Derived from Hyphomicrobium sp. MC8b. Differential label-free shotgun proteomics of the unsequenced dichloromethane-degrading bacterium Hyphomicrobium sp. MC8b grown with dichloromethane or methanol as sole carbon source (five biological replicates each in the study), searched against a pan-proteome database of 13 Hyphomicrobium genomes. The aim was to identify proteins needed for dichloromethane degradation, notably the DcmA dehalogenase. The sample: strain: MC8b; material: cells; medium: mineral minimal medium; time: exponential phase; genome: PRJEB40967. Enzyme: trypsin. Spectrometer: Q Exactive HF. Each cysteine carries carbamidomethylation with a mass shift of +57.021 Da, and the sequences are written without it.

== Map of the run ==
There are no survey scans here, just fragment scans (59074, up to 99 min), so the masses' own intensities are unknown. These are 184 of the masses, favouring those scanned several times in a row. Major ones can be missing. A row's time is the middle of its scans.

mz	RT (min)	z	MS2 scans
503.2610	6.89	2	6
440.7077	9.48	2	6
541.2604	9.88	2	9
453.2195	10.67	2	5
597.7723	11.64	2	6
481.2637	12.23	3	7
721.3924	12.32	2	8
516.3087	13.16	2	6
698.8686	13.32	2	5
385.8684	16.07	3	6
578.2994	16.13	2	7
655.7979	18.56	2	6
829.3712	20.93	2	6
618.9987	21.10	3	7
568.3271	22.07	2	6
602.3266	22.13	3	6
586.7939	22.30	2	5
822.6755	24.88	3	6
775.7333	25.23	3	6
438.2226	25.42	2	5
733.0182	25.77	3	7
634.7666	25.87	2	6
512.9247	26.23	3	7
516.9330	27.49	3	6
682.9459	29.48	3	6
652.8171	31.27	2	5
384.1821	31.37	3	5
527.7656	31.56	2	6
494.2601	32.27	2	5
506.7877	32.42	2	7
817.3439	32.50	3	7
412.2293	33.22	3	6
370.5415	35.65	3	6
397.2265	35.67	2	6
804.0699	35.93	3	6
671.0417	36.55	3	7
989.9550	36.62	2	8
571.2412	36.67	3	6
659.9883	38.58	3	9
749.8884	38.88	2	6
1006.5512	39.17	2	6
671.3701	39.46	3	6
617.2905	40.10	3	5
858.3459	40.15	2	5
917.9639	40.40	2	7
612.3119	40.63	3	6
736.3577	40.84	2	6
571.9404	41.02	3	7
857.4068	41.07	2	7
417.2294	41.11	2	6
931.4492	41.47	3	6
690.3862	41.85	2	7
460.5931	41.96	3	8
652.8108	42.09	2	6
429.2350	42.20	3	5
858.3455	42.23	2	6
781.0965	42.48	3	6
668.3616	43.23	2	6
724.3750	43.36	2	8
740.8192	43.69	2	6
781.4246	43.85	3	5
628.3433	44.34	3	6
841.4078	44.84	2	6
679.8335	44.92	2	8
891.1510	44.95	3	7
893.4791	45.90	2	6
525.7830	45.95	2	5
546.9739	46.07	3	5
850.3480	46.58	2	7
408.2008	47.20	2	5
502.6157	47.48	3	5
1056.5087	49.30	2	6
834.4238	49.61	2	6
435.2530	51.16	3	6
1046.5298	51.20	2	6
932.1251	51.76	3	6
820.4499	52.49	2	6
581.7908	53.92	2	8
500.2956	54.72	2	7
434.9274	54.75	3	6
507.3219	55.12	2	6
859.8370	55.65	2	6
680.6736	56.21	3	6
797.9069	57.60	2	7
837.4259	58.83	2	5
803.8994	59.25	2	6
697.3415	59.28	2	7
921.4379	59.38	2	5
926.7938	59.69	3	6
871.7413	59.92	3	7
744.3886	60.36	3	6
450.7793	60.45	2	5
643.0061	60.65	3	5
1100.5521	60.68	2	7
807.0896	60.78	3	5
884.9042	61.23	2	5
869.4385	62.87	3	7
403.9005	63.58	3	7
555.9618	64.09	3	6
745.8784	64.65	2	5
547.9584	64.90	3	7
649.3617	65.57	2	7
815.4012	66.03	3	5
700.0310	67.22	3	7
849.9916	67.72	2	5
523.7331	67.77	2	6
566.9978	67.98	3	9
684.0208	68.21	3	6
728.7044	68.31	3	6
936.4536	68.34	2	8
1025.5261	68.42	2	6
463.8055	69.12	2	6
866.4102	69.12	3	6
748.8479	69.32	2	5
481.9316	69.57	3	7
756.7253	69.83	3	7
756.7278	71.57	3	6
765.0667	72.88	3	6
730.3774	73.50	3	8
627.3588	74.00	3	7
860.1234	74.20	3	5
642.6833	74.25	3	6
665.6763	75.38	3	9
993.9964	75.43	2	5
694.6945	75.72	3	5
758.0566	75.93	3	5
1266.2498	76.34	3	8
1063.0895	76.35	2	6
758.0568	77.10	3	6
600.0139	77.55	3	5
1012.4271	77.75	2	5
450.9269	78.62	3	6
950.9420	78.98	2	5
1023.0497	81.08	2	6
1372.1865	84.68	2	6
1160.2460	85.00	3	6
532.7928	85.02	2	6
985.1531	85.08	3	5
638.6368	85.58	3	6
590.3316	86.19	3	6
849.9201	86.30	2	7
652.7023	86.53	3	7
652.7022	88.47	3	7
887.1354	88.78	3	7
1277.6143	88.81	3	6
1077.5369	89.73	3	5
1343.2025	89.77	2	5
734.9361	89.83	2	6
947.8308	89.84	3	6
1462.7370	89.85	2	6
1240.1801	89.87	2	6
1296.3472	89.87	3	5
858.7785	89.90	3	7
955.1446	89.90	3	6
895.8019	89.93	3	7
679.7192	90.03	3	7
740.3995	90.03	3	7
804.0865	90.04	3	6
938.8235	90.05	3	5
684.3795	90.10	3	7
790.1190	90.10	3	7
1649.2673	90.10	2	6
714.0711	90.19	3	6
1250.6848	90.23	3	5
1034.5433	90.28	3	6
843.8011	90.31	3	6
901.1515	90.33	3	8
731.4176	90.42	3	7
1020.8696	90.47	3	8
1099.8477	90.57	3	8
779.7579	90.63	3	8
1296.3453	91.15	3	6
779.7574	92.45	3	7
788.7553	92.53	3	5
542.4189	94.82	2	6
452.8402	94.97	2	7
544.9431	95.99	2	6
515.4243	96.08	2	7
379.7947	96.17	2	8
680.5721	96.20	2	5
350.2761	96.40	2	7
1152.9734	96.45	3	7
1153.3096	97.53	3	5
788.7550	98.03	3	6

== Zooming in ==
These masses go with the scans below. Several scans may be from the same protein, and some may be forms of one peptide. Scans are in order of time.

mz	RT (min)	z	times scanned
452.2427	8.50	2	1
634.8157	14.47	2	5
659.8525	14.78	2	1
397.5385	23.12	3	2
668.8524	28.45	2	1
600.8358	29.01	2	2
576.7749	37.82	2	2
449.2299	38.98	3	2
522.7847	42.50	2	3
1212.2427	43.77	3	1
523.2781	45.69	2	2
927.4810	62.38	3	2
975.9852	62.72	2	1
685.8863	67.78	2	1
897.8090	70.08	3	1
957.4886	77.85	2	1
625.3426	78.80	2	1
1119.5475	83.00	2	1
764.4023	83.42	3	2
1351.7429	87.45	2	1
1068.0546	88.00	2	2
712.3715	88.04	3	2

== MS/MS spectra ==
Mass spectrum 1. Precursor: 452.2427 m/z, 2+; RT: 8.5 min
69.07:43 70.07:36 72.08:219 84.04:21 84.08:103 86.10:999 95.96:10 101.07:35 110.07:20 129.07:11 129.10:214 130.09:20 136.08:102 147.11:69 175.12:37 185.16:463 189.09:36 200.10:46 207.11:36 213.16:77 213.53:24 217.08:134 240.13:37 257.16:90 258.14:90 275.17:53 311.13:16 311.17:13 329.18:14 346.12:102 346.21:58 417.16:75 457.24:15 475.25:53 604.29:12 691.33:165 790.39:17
Top hit: VLSEAEAGK
Match confidence: 85%
Peak identities: 72.08 (immonium V) | 84.04 (immonium E-H2O) | 84.08 (immonium K-NH3) | 86.10 (immonium L/I) | 101.07 (int AG-CO) | 129.07 (int AG) | 129.10 (y1-H2O) | 130.09 (y1-NH3) | 147.11 (y1) | 185.16 (a2) | 189.09 (int SE-CO) | 213.16 (b2) | 217.08 (int SE) | 257.16 (y3-H2O) | 258.14 (y3-NH3) | 275.17 (y3) | 417.16 (int SEAE) | 457.24 (y5-H2O) | 475.25 (y5) | 604.29 (y6) | 691.33 (y7)

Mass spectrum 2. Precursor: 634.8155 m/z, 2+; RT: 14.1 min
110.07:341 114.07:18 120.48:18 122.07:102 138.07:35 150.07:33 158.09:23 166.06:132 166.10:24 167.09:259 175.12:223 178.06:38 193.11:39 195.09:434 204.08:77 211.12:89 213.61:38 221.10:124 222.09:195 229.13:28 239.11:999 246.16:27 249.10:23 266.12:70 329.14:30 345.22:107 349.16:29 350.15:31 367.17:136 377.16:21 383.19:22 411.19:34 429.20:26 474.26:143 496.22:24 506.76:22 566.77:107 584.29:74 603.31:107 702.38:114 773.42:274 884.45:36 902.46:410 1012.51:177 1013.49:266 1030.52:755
Top hit: AGHTEAS(+27.99)IDLAR
Match confidence: 85%
From: 3,4-dihydroxy-2-butanone 4-phosphate synthase (ribB, N0BDR2, Hyphomicrobium denitrificans)
Peak identities: 110.07 (immonium H) | 158.09 (y1-NH3) | 175.12 (y1) | 229.13 (y2-NH3) | 246.16 (y2) | 266.12 (b3) | 349.16 (b4-H2O) | 367.17 (b4) | 429.20 (int EAS(+27.99)I) | 474.26 (y4) | 496.22 (b5) | 702.38 (y6) | 773.42 (y7) | 884.45 (y8-H2O) | 902.46 (y8)

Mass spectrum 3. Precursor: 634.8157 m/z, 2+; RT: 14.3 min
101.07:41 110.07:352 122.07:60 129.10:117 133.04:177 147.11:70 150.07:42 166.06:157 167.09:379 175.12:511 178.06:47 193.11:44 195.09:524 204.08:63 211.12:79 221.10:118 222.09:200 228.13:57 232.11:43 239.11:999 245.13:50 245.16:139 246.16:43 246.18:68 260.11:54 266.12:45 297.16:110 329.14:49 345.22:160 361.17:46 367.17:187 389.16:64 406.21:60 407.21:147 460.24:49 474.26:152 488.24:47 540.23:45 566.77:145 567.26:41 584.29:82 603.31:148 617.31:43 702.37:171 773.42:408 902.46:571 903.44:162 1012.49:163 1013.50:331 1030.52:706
The same precursor as scan 2 and at about the same time. The peaks in common include scan 2's b3, b4, y1, y2, y4, y6, y7 and y8.
Top hit: AGHTEAS(+27.99)IDLAR
Match confidence: 85%
From: 3,4-dihydroxy-2-butanone 4-phosphate synthase (ribB, N0BDR2, Hyphomicrobium denitrificans)
Peak identities: 101.07 (a2) | 110.07 (immonium H) | 175.12 (y1) | 246.16 (y2) | 266.12 (b3) | 367.17 (b4) | 474.26 (y4) | 567.26 (b6) | 702.37 (y6) | 773.42 (y7) | 902.46 (y8)

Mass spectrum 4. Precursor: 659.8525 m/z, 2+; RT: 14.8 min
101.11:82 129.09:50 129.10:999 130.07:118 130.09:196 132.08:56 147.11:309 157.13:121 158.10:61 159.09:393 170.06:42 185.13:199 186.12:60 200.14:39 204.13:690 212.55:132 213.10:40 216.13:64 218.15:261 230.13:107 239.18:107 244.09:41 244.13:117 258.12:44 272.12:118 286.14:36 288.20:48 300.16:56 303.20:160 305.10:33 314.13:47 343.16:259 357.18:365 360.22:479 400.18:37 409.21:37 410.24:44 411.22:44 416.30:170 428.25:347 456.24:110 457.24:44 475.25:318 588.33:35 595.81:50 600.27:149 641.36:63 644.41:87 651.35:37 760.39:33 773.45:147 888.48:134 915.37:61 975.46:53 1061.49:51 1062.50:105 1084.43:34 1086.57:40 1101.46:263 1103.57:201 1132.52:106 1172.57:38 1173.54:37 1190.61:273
Top hit: KSSQDEIDRLK
Match confidence: 99%
From: Colicin import membrane protein (SAMN04488557_4039, A0A1I7NWH4, Hyphomicrobium facile)
Peak identities: 101.11 (a1) | 129.10 (y1-H2O) | 130.09 (y1-NH3) | 147.11 (y1) | 216.13 (b2) | 286.14 (b3-NH3) | 416.30 (y3) | 595.81 (y10^2) | 644.41 (y5) | 651.35 (precursor-NH3^2) | 773.45 (y6) | 888.48 (y7) | 1103.57 (y9) | 1190.61 (y10)

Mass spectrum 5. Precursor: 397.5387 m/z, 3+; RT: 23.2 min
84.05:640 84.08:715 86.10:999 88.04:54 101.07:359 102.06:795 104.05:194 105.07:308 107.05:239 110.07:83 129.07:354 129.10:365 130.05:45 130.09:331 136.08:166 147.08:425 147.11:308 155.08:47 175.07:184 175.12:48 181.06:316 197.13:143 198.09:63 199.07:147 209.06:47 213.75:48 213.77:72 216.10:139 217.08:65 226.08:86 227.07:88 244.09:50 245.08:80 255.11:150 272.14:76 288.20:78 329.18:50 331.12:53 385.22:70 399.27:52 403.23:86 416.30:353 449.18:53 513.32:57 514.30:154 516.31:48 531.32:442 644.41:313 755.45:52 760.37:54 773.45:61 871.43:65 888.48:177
Compared with scan 4, the neutral mass is about 128.10 Da lighter. The peaks in common include scan 4's y1, y3, y5, y6 and y7.
Top hit: SSQDEIDRLK
Match confidence: 99%
From: Colicin import membrane protein (SAMN04488557_4039, A0A1I7NWH4, Hyphomicrobium facile)
Peak identities: 84.05 (immonium E-H2O) | 84.08 (immonium K-NH3) | 86.10 (immonium L/I) | 88.04 (immonium D) | 101.07 (immonium Q) | 102.06 (immonium E) | 129.10 (y1-H2O) | 130.09 (y1-NH3) | 147.08 (a2) | 147.11 (y1) | 175.07 (b2) | 331.12 (int SQD) | 385.22 (int IDR) | 399.27 (y3-NH3) | 416.30 (y3) | 513.32 (y4-H2O) | 514.30 (y4-NH3) | 531.32 (y4) | 644.41 (y5) | 755.45 (y6-H2O) | 773.45 (y6) | 888.48 (y7)

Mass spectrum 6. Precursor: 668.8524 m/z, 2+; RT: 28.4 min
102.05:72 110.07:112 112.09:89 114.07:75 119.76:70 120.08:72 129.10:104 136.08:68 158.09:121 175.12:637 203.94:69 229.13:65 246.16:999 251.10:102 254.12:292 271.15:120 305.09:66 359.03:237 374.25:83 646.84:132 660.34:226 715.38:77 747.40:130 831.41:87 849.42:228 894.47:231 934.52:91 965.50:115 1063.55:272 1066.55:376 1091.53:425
Top hit: NRTAFTASIEAR
Match confidence: 99%
From: 3,4-dihydroxy-2-butanone 4-phosphate synthase (ribB, N0BDR2, Hyphomicrobium denitrificans)
Peak identities: 102.05 (immonium E) | 112.09 (immonium R-NH3) | 120.08 (immonium F) | 158.09 (y1-NH3) | 175.12 (y1) | 229.13 (y2-NH3) | 246.16 (y2) | 254.12 (b2-NH3) | 271.15 (b2) | 660.34 (precursor-NH3^2) | 747.40 (y7) | 831.41 (b8-H2O) | 849.42 (b8) | 894.47 (y8) | 965.50 (y9) | 1063.55 (a10) | 1066.55 (y10) | 1091.53 (b10)

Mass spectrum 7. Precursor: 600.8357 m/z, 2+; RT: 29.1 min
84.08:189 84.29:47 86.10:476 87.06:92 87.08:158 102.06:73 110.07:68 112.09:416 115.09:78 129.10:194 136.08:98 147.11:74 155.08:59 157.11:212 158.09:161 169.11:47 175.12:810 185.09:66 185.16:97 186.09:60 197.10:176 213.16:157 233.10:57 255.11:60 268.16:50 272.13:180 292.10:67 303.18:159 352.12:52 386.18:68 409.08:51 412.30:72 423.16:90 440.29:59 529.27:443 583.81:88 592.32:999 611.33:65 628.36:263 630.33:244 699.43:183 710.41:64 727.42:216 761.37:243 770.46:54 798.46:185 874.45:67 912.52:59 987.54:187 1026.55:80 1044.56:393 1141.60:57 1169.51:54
Top hit: RGLIMGVANNR
Match confidence: 99%
From: Enoyl-[acyl-carrier-protein] reductase [NADH] (SAMN04488557_2115, A0A1I7NGW4, Hyphomicrobium facile)
Peak identities: 86.10 (immonium L/I) | 87.06 (immonium N) | 112.09 (immonium R-NH3) | 157.11 (y1-H2O) | 158.09 (y1-NH3) | 175.12 (y1) | 186.09 (int AN) | 197.10 (b2-NH3) | 272.13 (y2-NH3) | 386.18 (y3-NH3) | 412.30 (a4) | 440.29 (b4) | 592.32 (precursor-NH3^2) | 611.33 (b6-NH3) | 628.36 (b6) | 630.33 (y6) | 699.43 (a7) | 710.41 (b7-NH3) | 727.42 (b7) | 761.37 (y7) | 798.46 (b8) | 874.45 (y8) | 912.52 (b9) | 987.54 (y9) | 1026.55 (b10) | 1044.56 (y10)

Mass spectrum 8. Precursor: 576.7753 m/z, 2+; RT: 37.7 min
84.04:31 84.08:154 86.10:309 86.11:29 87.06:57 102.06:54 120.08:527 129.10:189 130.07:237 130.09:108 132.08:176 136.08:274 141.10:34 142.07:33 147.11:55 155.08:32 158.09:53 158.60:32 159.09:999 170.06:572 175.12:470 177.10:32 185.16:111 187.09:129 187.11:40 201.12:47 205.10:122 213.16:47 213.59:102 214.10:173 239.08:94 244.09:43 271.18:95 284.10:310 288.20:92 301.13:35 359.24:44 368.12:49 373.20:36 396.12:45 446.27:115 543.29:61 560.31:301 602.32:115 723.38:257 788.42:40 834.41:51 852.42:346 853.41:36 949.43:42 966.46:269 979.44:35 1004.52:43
Top hit: WNEYNSALR
Match confidence: 99%
From: Enoyl-[acyl-carrier-protein] reductase [NADH] (SAMN04488557_2115, A0A1I7NGW4, Hyphomicrobium facile)
Peak identities: 84.04 (immonium E-H2O) | 86.10 (immonium L/I) | 87.06 (immonium N) | 102.06 (immonium E) | 136.08 (immonium Y) | 158.09 (y1-NH3) | 159.09 (immonium W) | 175.12 (y1) | 244.09 (int NE) | 271.18 (y2-NH3) | 284.10 (b2-NH3) | 288.20 (y2) | 301.13 (b2) | 359.24 (y3) | 446.27 (y4) | 543.29 (y5-NH3) | 560.31 (y5) | 723.38 (y6) | 834.41 (y7-H2O) | 852.42 (y7) | 949.43 (y8-NH3) | 966.46 (y8)

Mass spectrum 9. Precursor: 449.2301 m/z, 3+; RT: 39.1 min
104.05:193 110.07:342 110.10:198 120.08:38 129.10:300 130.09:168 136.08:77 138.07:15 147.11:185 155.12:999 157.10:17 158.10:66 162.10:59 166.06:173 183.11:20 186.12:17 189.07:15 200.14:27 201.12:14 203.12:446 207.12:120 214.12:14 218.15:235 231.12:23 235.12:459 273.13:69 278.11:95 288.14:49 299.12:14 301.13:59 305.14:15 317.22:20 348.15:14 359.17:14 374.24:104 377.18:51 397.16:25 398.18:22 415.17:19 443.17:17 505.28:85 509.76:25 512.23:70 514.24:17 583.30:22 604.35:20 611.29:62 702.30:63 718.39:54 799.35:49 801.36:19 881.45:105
Top hit: VMPHYNVMGVAK
Match confidence: 99%
From: Enoyl-[acyl-carrier-protein] reductase [NADH] (SAMN04488557_2115, A0A1I7NGW4, Hyphomicrobium facile)
Peak identities: 104.05 (immonium M) | 110.07 (immonium H) | 129.10 (y1-H2O) | 130.09 (y1-NH3) | 136.08 (immonium Y) | 147.11 (y1) | 200.14 (y2-H2O) | 201.12 (y2-NH3) | 203.12 (a2) | 218.15 (y2) | 231.12 (b2) | 288.14 (int VMG) | 317.22 (y3) | 359.17 (int MGVA) | 374.24 (y4) | 377.18 (int YNV) | 398.18 (int PHY) | 415.17 (int HYN) | 505.28 (y5) | 509.76 (y9^2) | 512.23 (int PHYN) | 604.35 (y6) | 611.29 (int PHYNV) | 718.39 (y7) | 881.45 (y8)

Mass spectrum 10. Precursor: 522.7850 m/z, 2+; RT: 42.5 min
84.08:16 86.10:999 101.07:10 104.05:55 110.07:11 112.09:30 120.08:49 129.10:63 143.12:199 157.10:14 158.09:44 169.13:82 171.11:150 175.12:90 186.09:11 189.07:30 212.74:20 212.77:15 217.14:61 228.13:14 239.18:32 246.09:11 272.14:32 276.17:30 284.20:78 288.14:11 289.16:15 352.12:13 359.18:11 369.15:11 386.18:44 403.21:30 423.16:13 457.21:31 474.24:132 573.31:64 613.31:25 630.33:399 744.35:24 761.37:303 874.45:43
Against scan 7, this peptide measures about 156.10 Da lighter. The peaks in common include scan 7's y1, y6, y7 and y8.
Top hit: GLIMGVANNR
Match confidence: 99%
From: Enoyl-[acyl-carrier-protein] reductase [NADH] (SAMN04488557_2115, A0A1I7NGW4, Hyphomicrobium facile)
Peak identities: 86.10 (immonium L/I) | 104.05 (immonium M) | 112.09 (immonium R-NH3) | 129.10 (int GV-CO) | 143.12 (a2) | 157.10 (int GV) | 158.09 (y1-NH3) | 171.11 (b2) | 175.12 (y1) | 186.09 (int AN) | 189.07 (int MG) | 228.13 (int GVA) | 272.14 (y2-NH3) | 284.20 (b3) | 288.14 (int MGV) | 289.16 (y2) | 359.18 (int MGVA) | 386.18 (y3-NH3) | 403.21 (y3) | 457.21 (y4-NH3) | 474.24 (y4) | 573.31 (y5) | 613.31 (y6-NH3) | 630.33 (y6) | 744.35 (y7-NH3) | 761.37 (y7) | 874.45 (y8)

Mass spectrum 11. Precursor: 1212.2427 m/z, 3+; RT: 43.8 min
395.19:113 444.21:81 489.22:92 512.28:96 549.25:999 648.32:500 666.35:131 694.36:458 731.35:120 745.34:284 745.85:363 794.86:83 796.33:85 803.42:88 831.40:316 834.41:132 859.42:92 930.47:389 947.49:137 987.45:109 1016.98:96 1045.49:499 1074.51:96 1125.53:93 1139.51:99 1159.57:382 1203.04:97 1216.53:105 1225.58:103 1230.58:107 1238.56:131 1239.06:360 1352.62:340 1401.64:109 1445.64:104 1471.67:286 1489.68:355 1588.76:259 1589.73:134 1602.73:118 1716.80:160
Top hit: GVSGE(+14.02)IHHVDSGYHIQGMKNEDAPDISVVKSDEA
Match confidence: 35%
From: Enoyl-[acyl-carrier-protein] reductase [NADH] (SAMN04488557_2115, A0A1I7NGW4, Hyphomicrobium facile), if the peptide is right
Peak identities: 444.21 (b5) | 489.22 (int HHVD) | 549.25 (y5) | 648.32 (y6) | 666.35 (a7) | 694.36 (b7) | 745.34 (b14^2) | 745.85 (b14^2 iso1) | 794.86 (y15^2) | 803.42 (a8) | 831.40 (b8) | 834.41 (y8) | 930.47 (b9) | 947.49 (y9) | 1016.98 (y19^2) | 1045.49 (b10) | 1159.57 (y11) | 1203.04 (b22^2) | 1238.56 (b23^2) | 1239.06 (b23^2 iso1) | 1352.62 (b13) | 1471.67 (b14-H2O) | 1489.68 (b14) | 1588.76 (y15) | 1716.80 (y16)

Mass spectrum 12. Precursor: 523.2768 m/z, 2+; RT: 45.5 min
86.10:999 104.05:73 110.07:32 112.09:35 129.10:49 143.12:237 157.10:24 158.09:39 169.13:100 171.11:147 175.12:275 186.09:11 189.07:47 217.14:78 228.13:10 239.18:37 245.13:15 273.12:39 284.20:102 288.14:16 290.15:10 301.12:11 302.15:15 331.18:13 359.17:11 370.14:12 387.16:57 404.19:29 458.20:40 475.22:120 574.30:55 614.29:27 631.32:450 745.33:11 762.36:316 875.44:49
Compared with scan 10, the neutral mass is about 0.98 Da heavier. Shared peaks include scan 10's b2, b3 and y1. Shifted by that mass: that scan's y2 to 290.15, y3 to 404.19, y4 to 475.22, y5 to 574.30, y6 to 631.32.
Top hit: GLIMGVANN(+0.98)R
Match confidence: 99%
From: Enoyl-[acyl-carrier-protein] reductase [NADH] (SAMN04488557_2115, A0A1I7NGW4, Hyphomicrobium facile)
Peak identities: 86.10 (immonium L/I) | 104.05 (immonium M) | 112.09 (immonium R-NH3) | 129.10 (int GV-CO) | 143.12 (a2) | 157.10 (int GV) | 158.09 (y1-NH3) | 171.11 (b2) | 175.12 (y1) | 186.09 (int AN) | 189.07 (int MG) | 217.14 (int IM-CO) | 228.13 (int GVA) | 245.13 (int IM) | 273.12 (y2-NH3) | 284.20 (b3) | 288.14 (int MGV) | 290.15 (y2) | 301.12 (int ANN(+0.98)) | 302.15 (int IMG) | 359.17 (int MGVA) | 387.16 (y3-NH3) | 404.19 (y3) | 458.20 (y4-NH3) | 475.22 (y4) | 574.30 (y5) | 614.29 (y6-NH3) | 631.32 (y6) | 745.33 (y7-NH3) | 762.36 (y7) | 875.44 (y8)

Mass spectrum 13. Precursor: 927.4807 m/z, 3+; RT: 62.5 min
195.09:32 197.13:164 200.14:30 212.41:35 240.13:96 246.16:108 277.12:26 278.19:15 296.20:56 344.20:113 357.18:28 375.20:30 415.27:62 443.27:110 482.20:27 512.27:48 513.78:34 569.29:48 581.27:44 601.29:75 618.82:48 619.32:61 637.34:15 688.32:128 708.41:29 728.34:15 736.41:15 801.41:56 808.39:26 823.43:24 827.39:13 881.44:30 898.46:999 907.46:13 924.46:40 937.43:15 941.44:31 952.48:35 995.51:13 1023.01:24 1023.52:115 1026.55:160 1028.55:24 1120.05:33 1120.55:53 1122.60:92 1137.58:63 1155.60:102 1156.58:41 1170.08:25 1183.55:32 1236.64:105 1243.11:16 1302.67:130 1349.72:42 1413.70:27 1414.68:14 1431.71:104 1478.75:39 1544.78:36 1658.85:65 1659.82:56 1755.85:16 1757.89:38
Top hit: unassigned

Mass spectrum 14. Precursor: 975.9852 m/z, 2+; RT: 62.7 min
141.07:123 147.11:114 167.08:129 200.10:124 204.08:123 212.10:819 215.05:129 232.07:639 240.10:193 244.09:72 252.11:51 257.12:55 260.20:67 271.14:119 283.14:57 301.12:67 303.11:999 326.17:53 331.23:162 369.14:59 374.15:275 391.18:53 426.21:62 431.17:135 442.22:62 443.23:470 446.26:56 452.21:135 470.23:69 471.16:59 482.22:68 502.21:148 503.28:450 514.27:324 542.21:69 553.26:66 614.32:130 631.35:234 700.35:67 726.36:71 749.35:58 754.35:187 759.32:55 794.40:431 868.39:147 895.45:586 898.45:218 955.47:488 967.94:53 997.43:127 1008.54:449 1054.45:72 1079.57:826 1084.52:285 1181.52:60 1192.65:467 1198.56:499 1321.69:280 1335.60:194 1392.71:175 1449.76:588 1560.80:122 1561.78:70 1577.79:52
Top hit: ACAAQGAEIALTYQGDALK
Match confidence: 99%
From: Enoyl-[acyl-carrier-protein] reductase [NADH] (SAMN04488557_2115, A0A1I7NGW4, Hyphomicrobium facile)
Peak identities: 147.11 (y1) | 200.10 (int AQ) | 204.08 (a2) | 232.07 (b2) | 244.09 (int GDA) | 257.12 (int AQG) | 260.20 (y2) | 271.14 (int AAQ) | 301.12 (int QGD) | 303.11 (b3) | 331.23 (y3) | 374.15 (b4) | 431.17 (int CAAQ) | 446.26 (y4) | 502.21 (b5) | 503.28 (y5) | 542.21 (b6-NH3) | 614.32 (y6-NH3) | 794.40 (y7) | 895.45 (y8) | 1008.54 (y9) | 1079.57 (y10) | 1192.65 (y11) | 1321.69 (y12) | 1449.76 (y14) | 1560.80 (y15-NH3)

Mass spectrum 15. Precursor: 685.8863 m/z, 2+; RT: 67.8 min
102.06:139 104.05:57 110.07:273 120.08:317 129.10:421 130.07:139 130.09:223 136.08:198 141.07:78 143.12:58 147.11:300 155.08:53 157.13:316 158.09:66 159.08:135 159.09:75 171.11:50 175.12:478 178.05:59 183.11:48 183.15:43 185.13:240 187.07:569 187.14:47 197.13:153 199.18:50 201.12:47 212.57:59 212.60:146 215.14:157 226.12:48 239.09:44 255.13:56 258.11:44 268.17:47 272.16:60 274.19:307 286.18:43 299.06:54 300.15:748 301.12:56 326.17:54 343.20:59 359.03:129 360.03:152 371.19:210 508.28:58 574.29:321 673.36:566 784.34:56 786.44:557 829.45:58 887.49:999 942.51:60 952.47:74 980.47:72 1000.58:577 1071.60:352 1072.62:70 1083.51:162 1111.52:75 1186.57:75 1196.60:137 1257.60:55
Top hit: GELALTLVNGEVR
Match confidence: 99%
Peak identities: 102.06 (immonium E) | 157.13 (int LA-CO) | 158.09 (y1-NH3) | 159.08 (a2) | 175.12 (y1) | 185.13 (int LA) | 187.07 (b2) | 187.14 (int LT-CO) | 197.13 (int LT-H2O) | 215.14 (int LT) | 268.17 (int ALT-H2O) | 272.16 (a3) | 274.19 (y2) | 286.18 (int ALT) | 300.15 (b3) | 301.12 (int NGE) | 343.20 (a4) | 371.19 (b4) | 574.29 (y5) | 673.36 (y6) | 786.44 (y7) | 887.49 (y8) | 1000.58 (y9)

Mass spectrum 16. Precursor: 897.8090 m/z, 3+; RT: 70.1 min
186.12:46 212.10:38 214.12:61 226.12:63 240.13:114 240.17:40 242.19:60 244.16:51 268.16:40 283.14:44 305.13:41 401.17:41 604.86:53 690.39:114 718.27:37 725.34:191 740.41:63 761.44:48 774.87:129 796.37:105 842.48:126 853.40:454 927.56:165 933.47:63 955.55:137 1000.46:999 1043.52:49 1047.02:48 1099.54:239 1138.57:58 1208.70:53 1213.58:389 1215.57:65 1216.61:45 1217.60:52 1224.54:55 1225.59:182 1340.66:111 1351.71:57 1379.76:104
Top hit: unassigned

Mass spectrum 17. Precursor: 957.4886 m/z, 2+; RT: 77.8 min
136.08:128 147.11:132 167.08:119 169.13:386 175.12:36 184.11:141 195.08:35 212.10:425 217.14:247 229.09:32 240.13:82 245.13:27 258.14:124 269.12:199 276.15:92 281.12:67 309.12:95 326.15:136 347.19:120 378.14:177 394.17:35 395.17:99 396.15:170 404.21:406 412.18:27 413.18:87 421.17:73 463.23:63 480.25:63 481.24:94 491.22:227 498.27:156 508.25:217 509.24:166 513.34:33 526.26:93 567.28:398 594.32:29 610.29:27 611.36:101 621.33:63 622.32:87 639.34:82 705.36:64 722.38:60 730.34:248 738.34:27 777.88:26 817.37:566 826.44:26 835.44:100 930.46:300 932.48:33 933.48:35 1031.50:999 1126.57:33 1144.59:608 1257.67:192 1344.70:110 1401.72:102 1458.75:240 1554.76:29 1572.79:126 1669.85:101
Top hit: LMPNGGSLVTLTYYGAEK
Match confidence: 99%
From: Enoyl-[acyl-carrier-protein] reductase [NADH] (SAMN04488557_2115, A0A1I7NGW4, Hyphomicrobium facile)
Peak identities: 136.08 (immonium Y) | 147.11 (y1) | 217.14 (a2) | 229.09 (int NGG) | 245.13 (b2) | 258.14 (y2-H2O) | 269.12 (int PNG) | 276.15 (y2) | 326.15 (int PNGG) | 347.19 (y3) | 404.21 (y4) | 413.18 (int PNGGS) | 421.17 (int YGAE) | 526.26 (int PNGGSL) | 567.28 (y5) | 730.34 (y6) | 1126.57 (y10-H2O) | 1144.59 (y10) | 1257.67 (y11) | 1344.70 (y12) | 1401.72 (y13) | 1458.75 (y14) | 1554.76 (y15-H2O) | 1572.79 (y15) | 1669.85 (y16)

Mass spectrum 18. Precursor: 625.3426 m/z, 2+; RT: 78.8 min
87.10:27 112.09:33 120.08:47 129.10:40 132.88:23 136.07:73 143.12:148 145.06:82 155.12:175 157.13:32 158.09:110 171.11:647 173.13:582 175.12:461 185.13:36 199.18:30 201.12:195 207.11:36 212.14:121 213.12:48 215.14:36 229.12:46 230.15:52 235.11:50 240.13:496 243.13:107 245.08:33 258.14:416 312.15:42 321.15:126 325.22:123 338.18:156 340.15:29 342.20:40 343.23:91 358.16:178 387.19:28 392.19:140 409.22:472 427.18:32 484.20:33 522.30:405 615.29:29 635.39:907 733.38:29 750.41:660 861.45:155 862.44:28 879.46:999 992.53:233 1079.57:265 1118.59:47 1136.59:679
Top hit: IGSIEDLIAYR
Match confidence: 99%
From: 3,4-dihydroxy-2-butanone 4-phosphate synthase (ribB, N0BDR2, Hyphomicrobium denitrificans)
Peak identities: 112.09 (immonium R-NH3) | 136.07 (immonium Y) | 143.12 (a2) | 145.06 (int GS) | 157.13 (int IA-CO) | 158.09 (y1-NH3) | 171.11 (b2) | 173.13 (int SI-CO) | 175.12 (y1) | 185.13 (int IA) | 201.12 (int SI) | 207.11 (int AY-CO) | 215.14 (int IE-CO) | 229.12 (int DL) | 230.15 (a3) | 235.11 (int AY) | 240.13 (b3-H2O) | 243.13 (int IE) | 245.08 (int ED) | 258.14 (b3) | 321.15 (y2-NH3) | 338.18 (y2) | 340.15 (int IED-H2O) | 342.20 (int DLI) | 358.16 (int IED) | 387.19 (int GSIE) | 392.19 (y3-NH3) | 409.22 (y3) | 522.30 (y4) | 615.29 (b6) | 635.39 (y5) | 733.38 (y6-NH3) | 750.41 (y6) | 861.45 (y7-H2O) | 879.46 (y7) | 992.53 (y8) | 1079.57 (y9) | 1118.59 (y10-H2O) | 1136.59 (y10)

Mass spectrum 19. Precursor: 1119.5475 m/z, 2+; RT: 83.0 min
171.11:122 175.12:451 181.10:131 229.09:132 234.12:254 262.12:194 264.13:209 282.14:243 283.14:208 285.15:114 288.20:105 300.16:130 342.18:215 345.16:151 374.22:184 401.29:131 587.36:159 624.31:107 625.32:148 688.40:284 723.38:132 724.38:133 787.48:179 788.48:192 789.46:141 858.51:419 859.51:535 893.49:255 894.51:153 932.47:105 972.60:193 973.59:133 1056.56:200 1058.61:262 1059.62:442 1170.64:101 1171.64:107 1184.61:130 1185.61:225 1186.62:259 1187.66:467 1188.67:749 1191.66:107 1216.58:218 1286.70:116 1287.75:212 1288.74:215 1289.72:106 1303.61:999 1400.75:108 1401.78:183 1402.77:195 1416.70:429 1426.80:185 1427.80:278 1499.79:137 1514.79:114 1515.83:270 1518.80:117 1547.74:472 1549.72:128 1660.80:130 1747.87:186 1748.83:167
Top hit: NFTQSM(+15.99)LISCFSFTALAQR
Match confidence: 50%
From: a variant or close relative of Enoyl-[acyl-carrier-protein] reductase [NADH] (SAMN04488557_2115, A0A1I7NGW4, Hyphomicrobium facile), if the peptide is right
Peak identities: 175.12 (y1) | 234.12 (a2) | 262.12 (b2) | 345.16 (b3-H2O) | 374.22 (y3) | 893.49 (y8)

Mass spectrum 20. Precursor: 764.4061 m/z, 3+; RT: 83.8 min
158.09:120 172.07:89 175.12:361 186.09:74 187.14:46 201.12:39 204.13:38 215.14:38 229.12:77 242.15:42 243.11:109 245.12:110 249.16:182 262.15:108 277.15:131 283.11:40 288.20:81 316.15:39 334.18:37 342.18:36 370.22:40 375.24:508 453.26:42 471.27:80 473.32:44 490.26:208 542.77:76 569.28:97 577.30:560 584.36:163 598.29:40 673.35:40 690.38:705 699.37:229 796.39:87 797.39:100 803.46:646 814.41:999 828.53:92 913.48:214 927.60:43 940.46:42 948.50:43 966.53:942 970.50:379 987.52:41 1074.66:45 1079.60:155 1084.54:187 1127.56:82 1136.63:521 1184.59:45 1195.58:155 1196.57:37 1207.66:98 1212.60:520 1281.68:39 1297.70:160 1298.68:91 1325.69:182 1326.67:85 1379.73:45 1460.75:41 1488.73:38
Top hit: unidentified

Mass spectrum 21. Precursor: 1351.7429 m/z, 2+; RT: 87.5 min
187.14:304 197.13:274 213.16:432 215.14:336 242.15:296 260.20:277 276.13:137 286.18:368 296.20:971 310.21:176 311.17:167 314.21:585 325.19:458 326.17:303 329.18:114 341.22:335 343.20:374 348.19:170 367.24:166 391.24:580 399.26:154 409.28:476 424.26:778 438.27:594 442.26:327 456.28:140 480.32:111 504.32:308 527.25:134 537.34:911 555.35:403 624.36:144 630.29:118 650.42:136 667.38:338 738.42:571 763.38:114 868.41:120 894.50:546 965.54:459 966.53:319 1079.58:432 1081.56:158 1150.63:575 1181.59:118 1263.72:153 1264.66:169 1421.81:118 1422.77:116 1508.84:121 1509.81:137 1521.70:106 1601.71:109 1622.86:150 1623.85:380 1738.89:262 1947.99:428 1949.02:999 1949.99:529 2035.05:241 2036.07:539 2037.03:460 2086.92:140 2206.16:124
Top hit: VITIAGISPLDNSASLANAGVAYIMLK
Match confidence: 99%
From: Efflux pump membrane transporter (SAMN04488557_2343, A0A1I7NIM2, Hyphomicrobium facile)
Peak identities: 187.14 (int IT-CO) | 197.13 (int IT-H2O) | 213.16 (b2) | 215.14 (int IT) | 242.15 (int IAG) | 260.20 (y2) | 286.18 (int TIA) | 296.20 (b3-H2O) | 314.21 (b3) | 326.17 (int PLD) | 343.20 (int TIAG) | 348.19 (int AYI) | 391.24 (y3) | 409.28 (b4-H2O) | 480.32 (b5-H2O) | 504.32 (y4) | 527.25 (int PLDNS) | 537.34 (b6-H2O) | 555.35 (b6) | 650.42 (b7-H2O) | 667.38 (y5) | 738.42 (y6) | 894.50 (y8) | 965.54 (y9) | 1079.58 (y10) | 1150.63 (y11) | 1263.72 (y12) | 1264.66 (b13-NH3) | 1421.81 (y14) | 1422.77 (b15-NH3) | 1508.84 (y15) | 1622.86 (y16) | 1947.99 (y19) | 2035.05 (y20) | 2036.07 (b22)

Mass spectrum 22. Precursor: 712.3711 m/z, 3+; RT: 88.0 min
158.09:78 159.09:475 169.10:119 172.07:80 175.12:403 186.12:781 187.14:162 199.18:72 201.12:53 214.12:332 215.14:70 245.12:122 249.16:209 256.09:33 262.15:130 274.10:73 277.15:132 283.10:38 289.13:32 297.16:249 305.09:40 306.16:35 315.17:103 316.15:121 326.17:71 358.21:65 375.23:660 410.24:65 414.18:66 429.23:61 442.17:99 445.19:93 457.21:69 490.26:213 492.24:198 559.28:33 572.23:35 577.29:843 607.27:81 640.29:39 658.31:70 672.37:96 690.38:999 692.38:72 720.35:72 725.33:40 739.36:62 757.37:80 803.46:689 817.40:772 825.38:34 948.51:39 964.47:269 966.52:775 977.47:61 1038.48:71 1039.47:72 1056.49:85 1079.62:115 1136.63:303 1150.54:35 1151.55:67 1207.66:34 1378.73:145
Top hit: unknown

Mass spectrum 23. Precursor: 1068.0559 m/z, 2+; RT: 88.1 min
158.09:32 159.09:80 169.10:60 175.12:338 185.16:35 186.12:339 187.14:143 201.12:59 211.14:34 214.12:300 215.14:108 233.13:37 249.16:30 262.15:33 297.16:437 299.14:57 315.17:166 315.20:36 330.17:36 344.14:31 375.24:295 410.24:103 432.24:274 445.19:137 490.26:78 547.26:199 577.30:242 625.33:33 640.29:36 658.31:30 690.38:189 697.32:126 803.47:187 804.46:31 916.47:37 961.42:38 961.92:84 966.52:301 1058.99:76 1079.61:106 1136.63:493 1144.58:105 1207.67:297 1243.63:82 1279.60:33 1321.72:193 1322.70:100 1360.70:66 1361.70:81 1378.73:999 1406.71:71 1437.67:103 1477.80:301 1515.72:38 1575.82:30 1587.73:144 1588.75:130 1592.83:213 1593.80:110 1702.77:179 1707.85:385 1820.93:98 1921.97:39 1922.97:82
Top hit: no confident match

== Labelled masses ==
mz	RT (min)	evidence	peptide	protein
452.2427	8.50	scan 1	VLSEAEAGK	-
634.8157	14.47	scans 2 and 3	AGHTEAS(+27.99)IDLAR	ribB
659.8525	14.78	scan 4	KSSQDEIDRLK	Colicin import membrane protein (A0A1I7NWH4)
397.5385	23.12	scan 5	SSQDEIDRLK	Colicin import membrane protein (A0A1I7NWH4)
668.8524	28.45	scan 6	NRTAFTASIEAR	ribB
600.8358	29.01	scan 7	RGLIMGVANNR	Enoyl-[acyl-carrier-protein] reductase [NADH] (A0A1I7NGW4)
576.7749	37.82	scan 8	WNEYNSALR	Enoyl-[acyl-carrier-protein] reductase [NADH] (A0A1I7NGW4)
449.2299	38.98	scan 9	VMPHYNVMGVAK	Enoyl-[acyl-carrier-protein] reductase [NADH] (A0A1I7NGW4)
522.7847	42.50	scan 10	GLIMGVANNR	Enoyl-[acyl-carrier-protein] reductase [NADH] (A0A1I7NGW4)
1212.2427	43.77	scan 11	GVSGE(+14.02)IHHVDSGYHIQGMKNEDAPDISVVKSDEA (only a guess)	Enoyl-[acyl-carrier-protein] reductase [NADH] (A0A1I7NGW4), if the peptide is right
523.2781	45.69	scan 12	GLIMGVANN(+0.98)R	Enoyl-[acyl-carrier-protein] reductase [NADH] (A0A1I7NGW4)
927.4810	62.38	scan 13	not assigned	-
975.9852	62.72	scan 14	ACAAQGAEIALTYQGDALK	Enoyl-[acyl-carrier-protein] reductase [NADH] (A0A1I7NGW4)
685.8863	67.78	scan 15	GELALTLVNGEVR	-
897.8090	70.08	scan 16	not assigned	-
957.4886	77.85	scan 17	LMPNGGSLVTLTYYGAEK	Enoyl-[acyl-carrier-protein] reductase [NADH] (A0A1I7NGW4)
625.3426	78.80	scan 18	IGSIEDLIAYR	ribB
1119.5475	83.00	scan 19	NFTQSM(+15.99)LISCFSFTALAQR (only a guess)	a variant or close relative of Enoyl-[acyl-carrier-protein] reductase [NADH] (A0A1I7NGW4), if the peptide is right
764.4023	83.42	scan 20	not assigned	-
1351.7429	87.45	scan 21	VITIAGISPLDNSASLANAGVAYIMLK	Efflux pump membrane transporter (A0A1I7NIM2)
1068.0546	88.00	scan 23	not assigned	-
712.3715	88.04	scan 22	not assigned	-

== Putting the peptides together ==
- Scans 2, 3, 6 and 18: 3 peptides of 3,4-dihydroxy-2-butanone 4-phosphate synthase (ribB, N0BDR2, Hyphomicrobium denitrificans). These scans cover residues 94-105, 154-165 and 202-212 of its 382 residues.
- Scans 4 and 5: 2 peptides of Colicin import membrane protein (SAMN04488557_4039, A0A1I7NWH4, Hyphomicrobium facile). These scans cover residues 70-80 of its 211 residues.
- Scans 7, 8, 9, 10, 12, 14 and 17: 6 peptides of Enoyl-[acyl-carrier-protein] reductase [NADH] (SAMN04488557_2115, A0A1I7NGW4, Hyphomicrobium facile). These scans cover residues 20-30, 39-57, 145-174 and 220-228 of its 283 residues. Scans 11 and 19 may belong here too.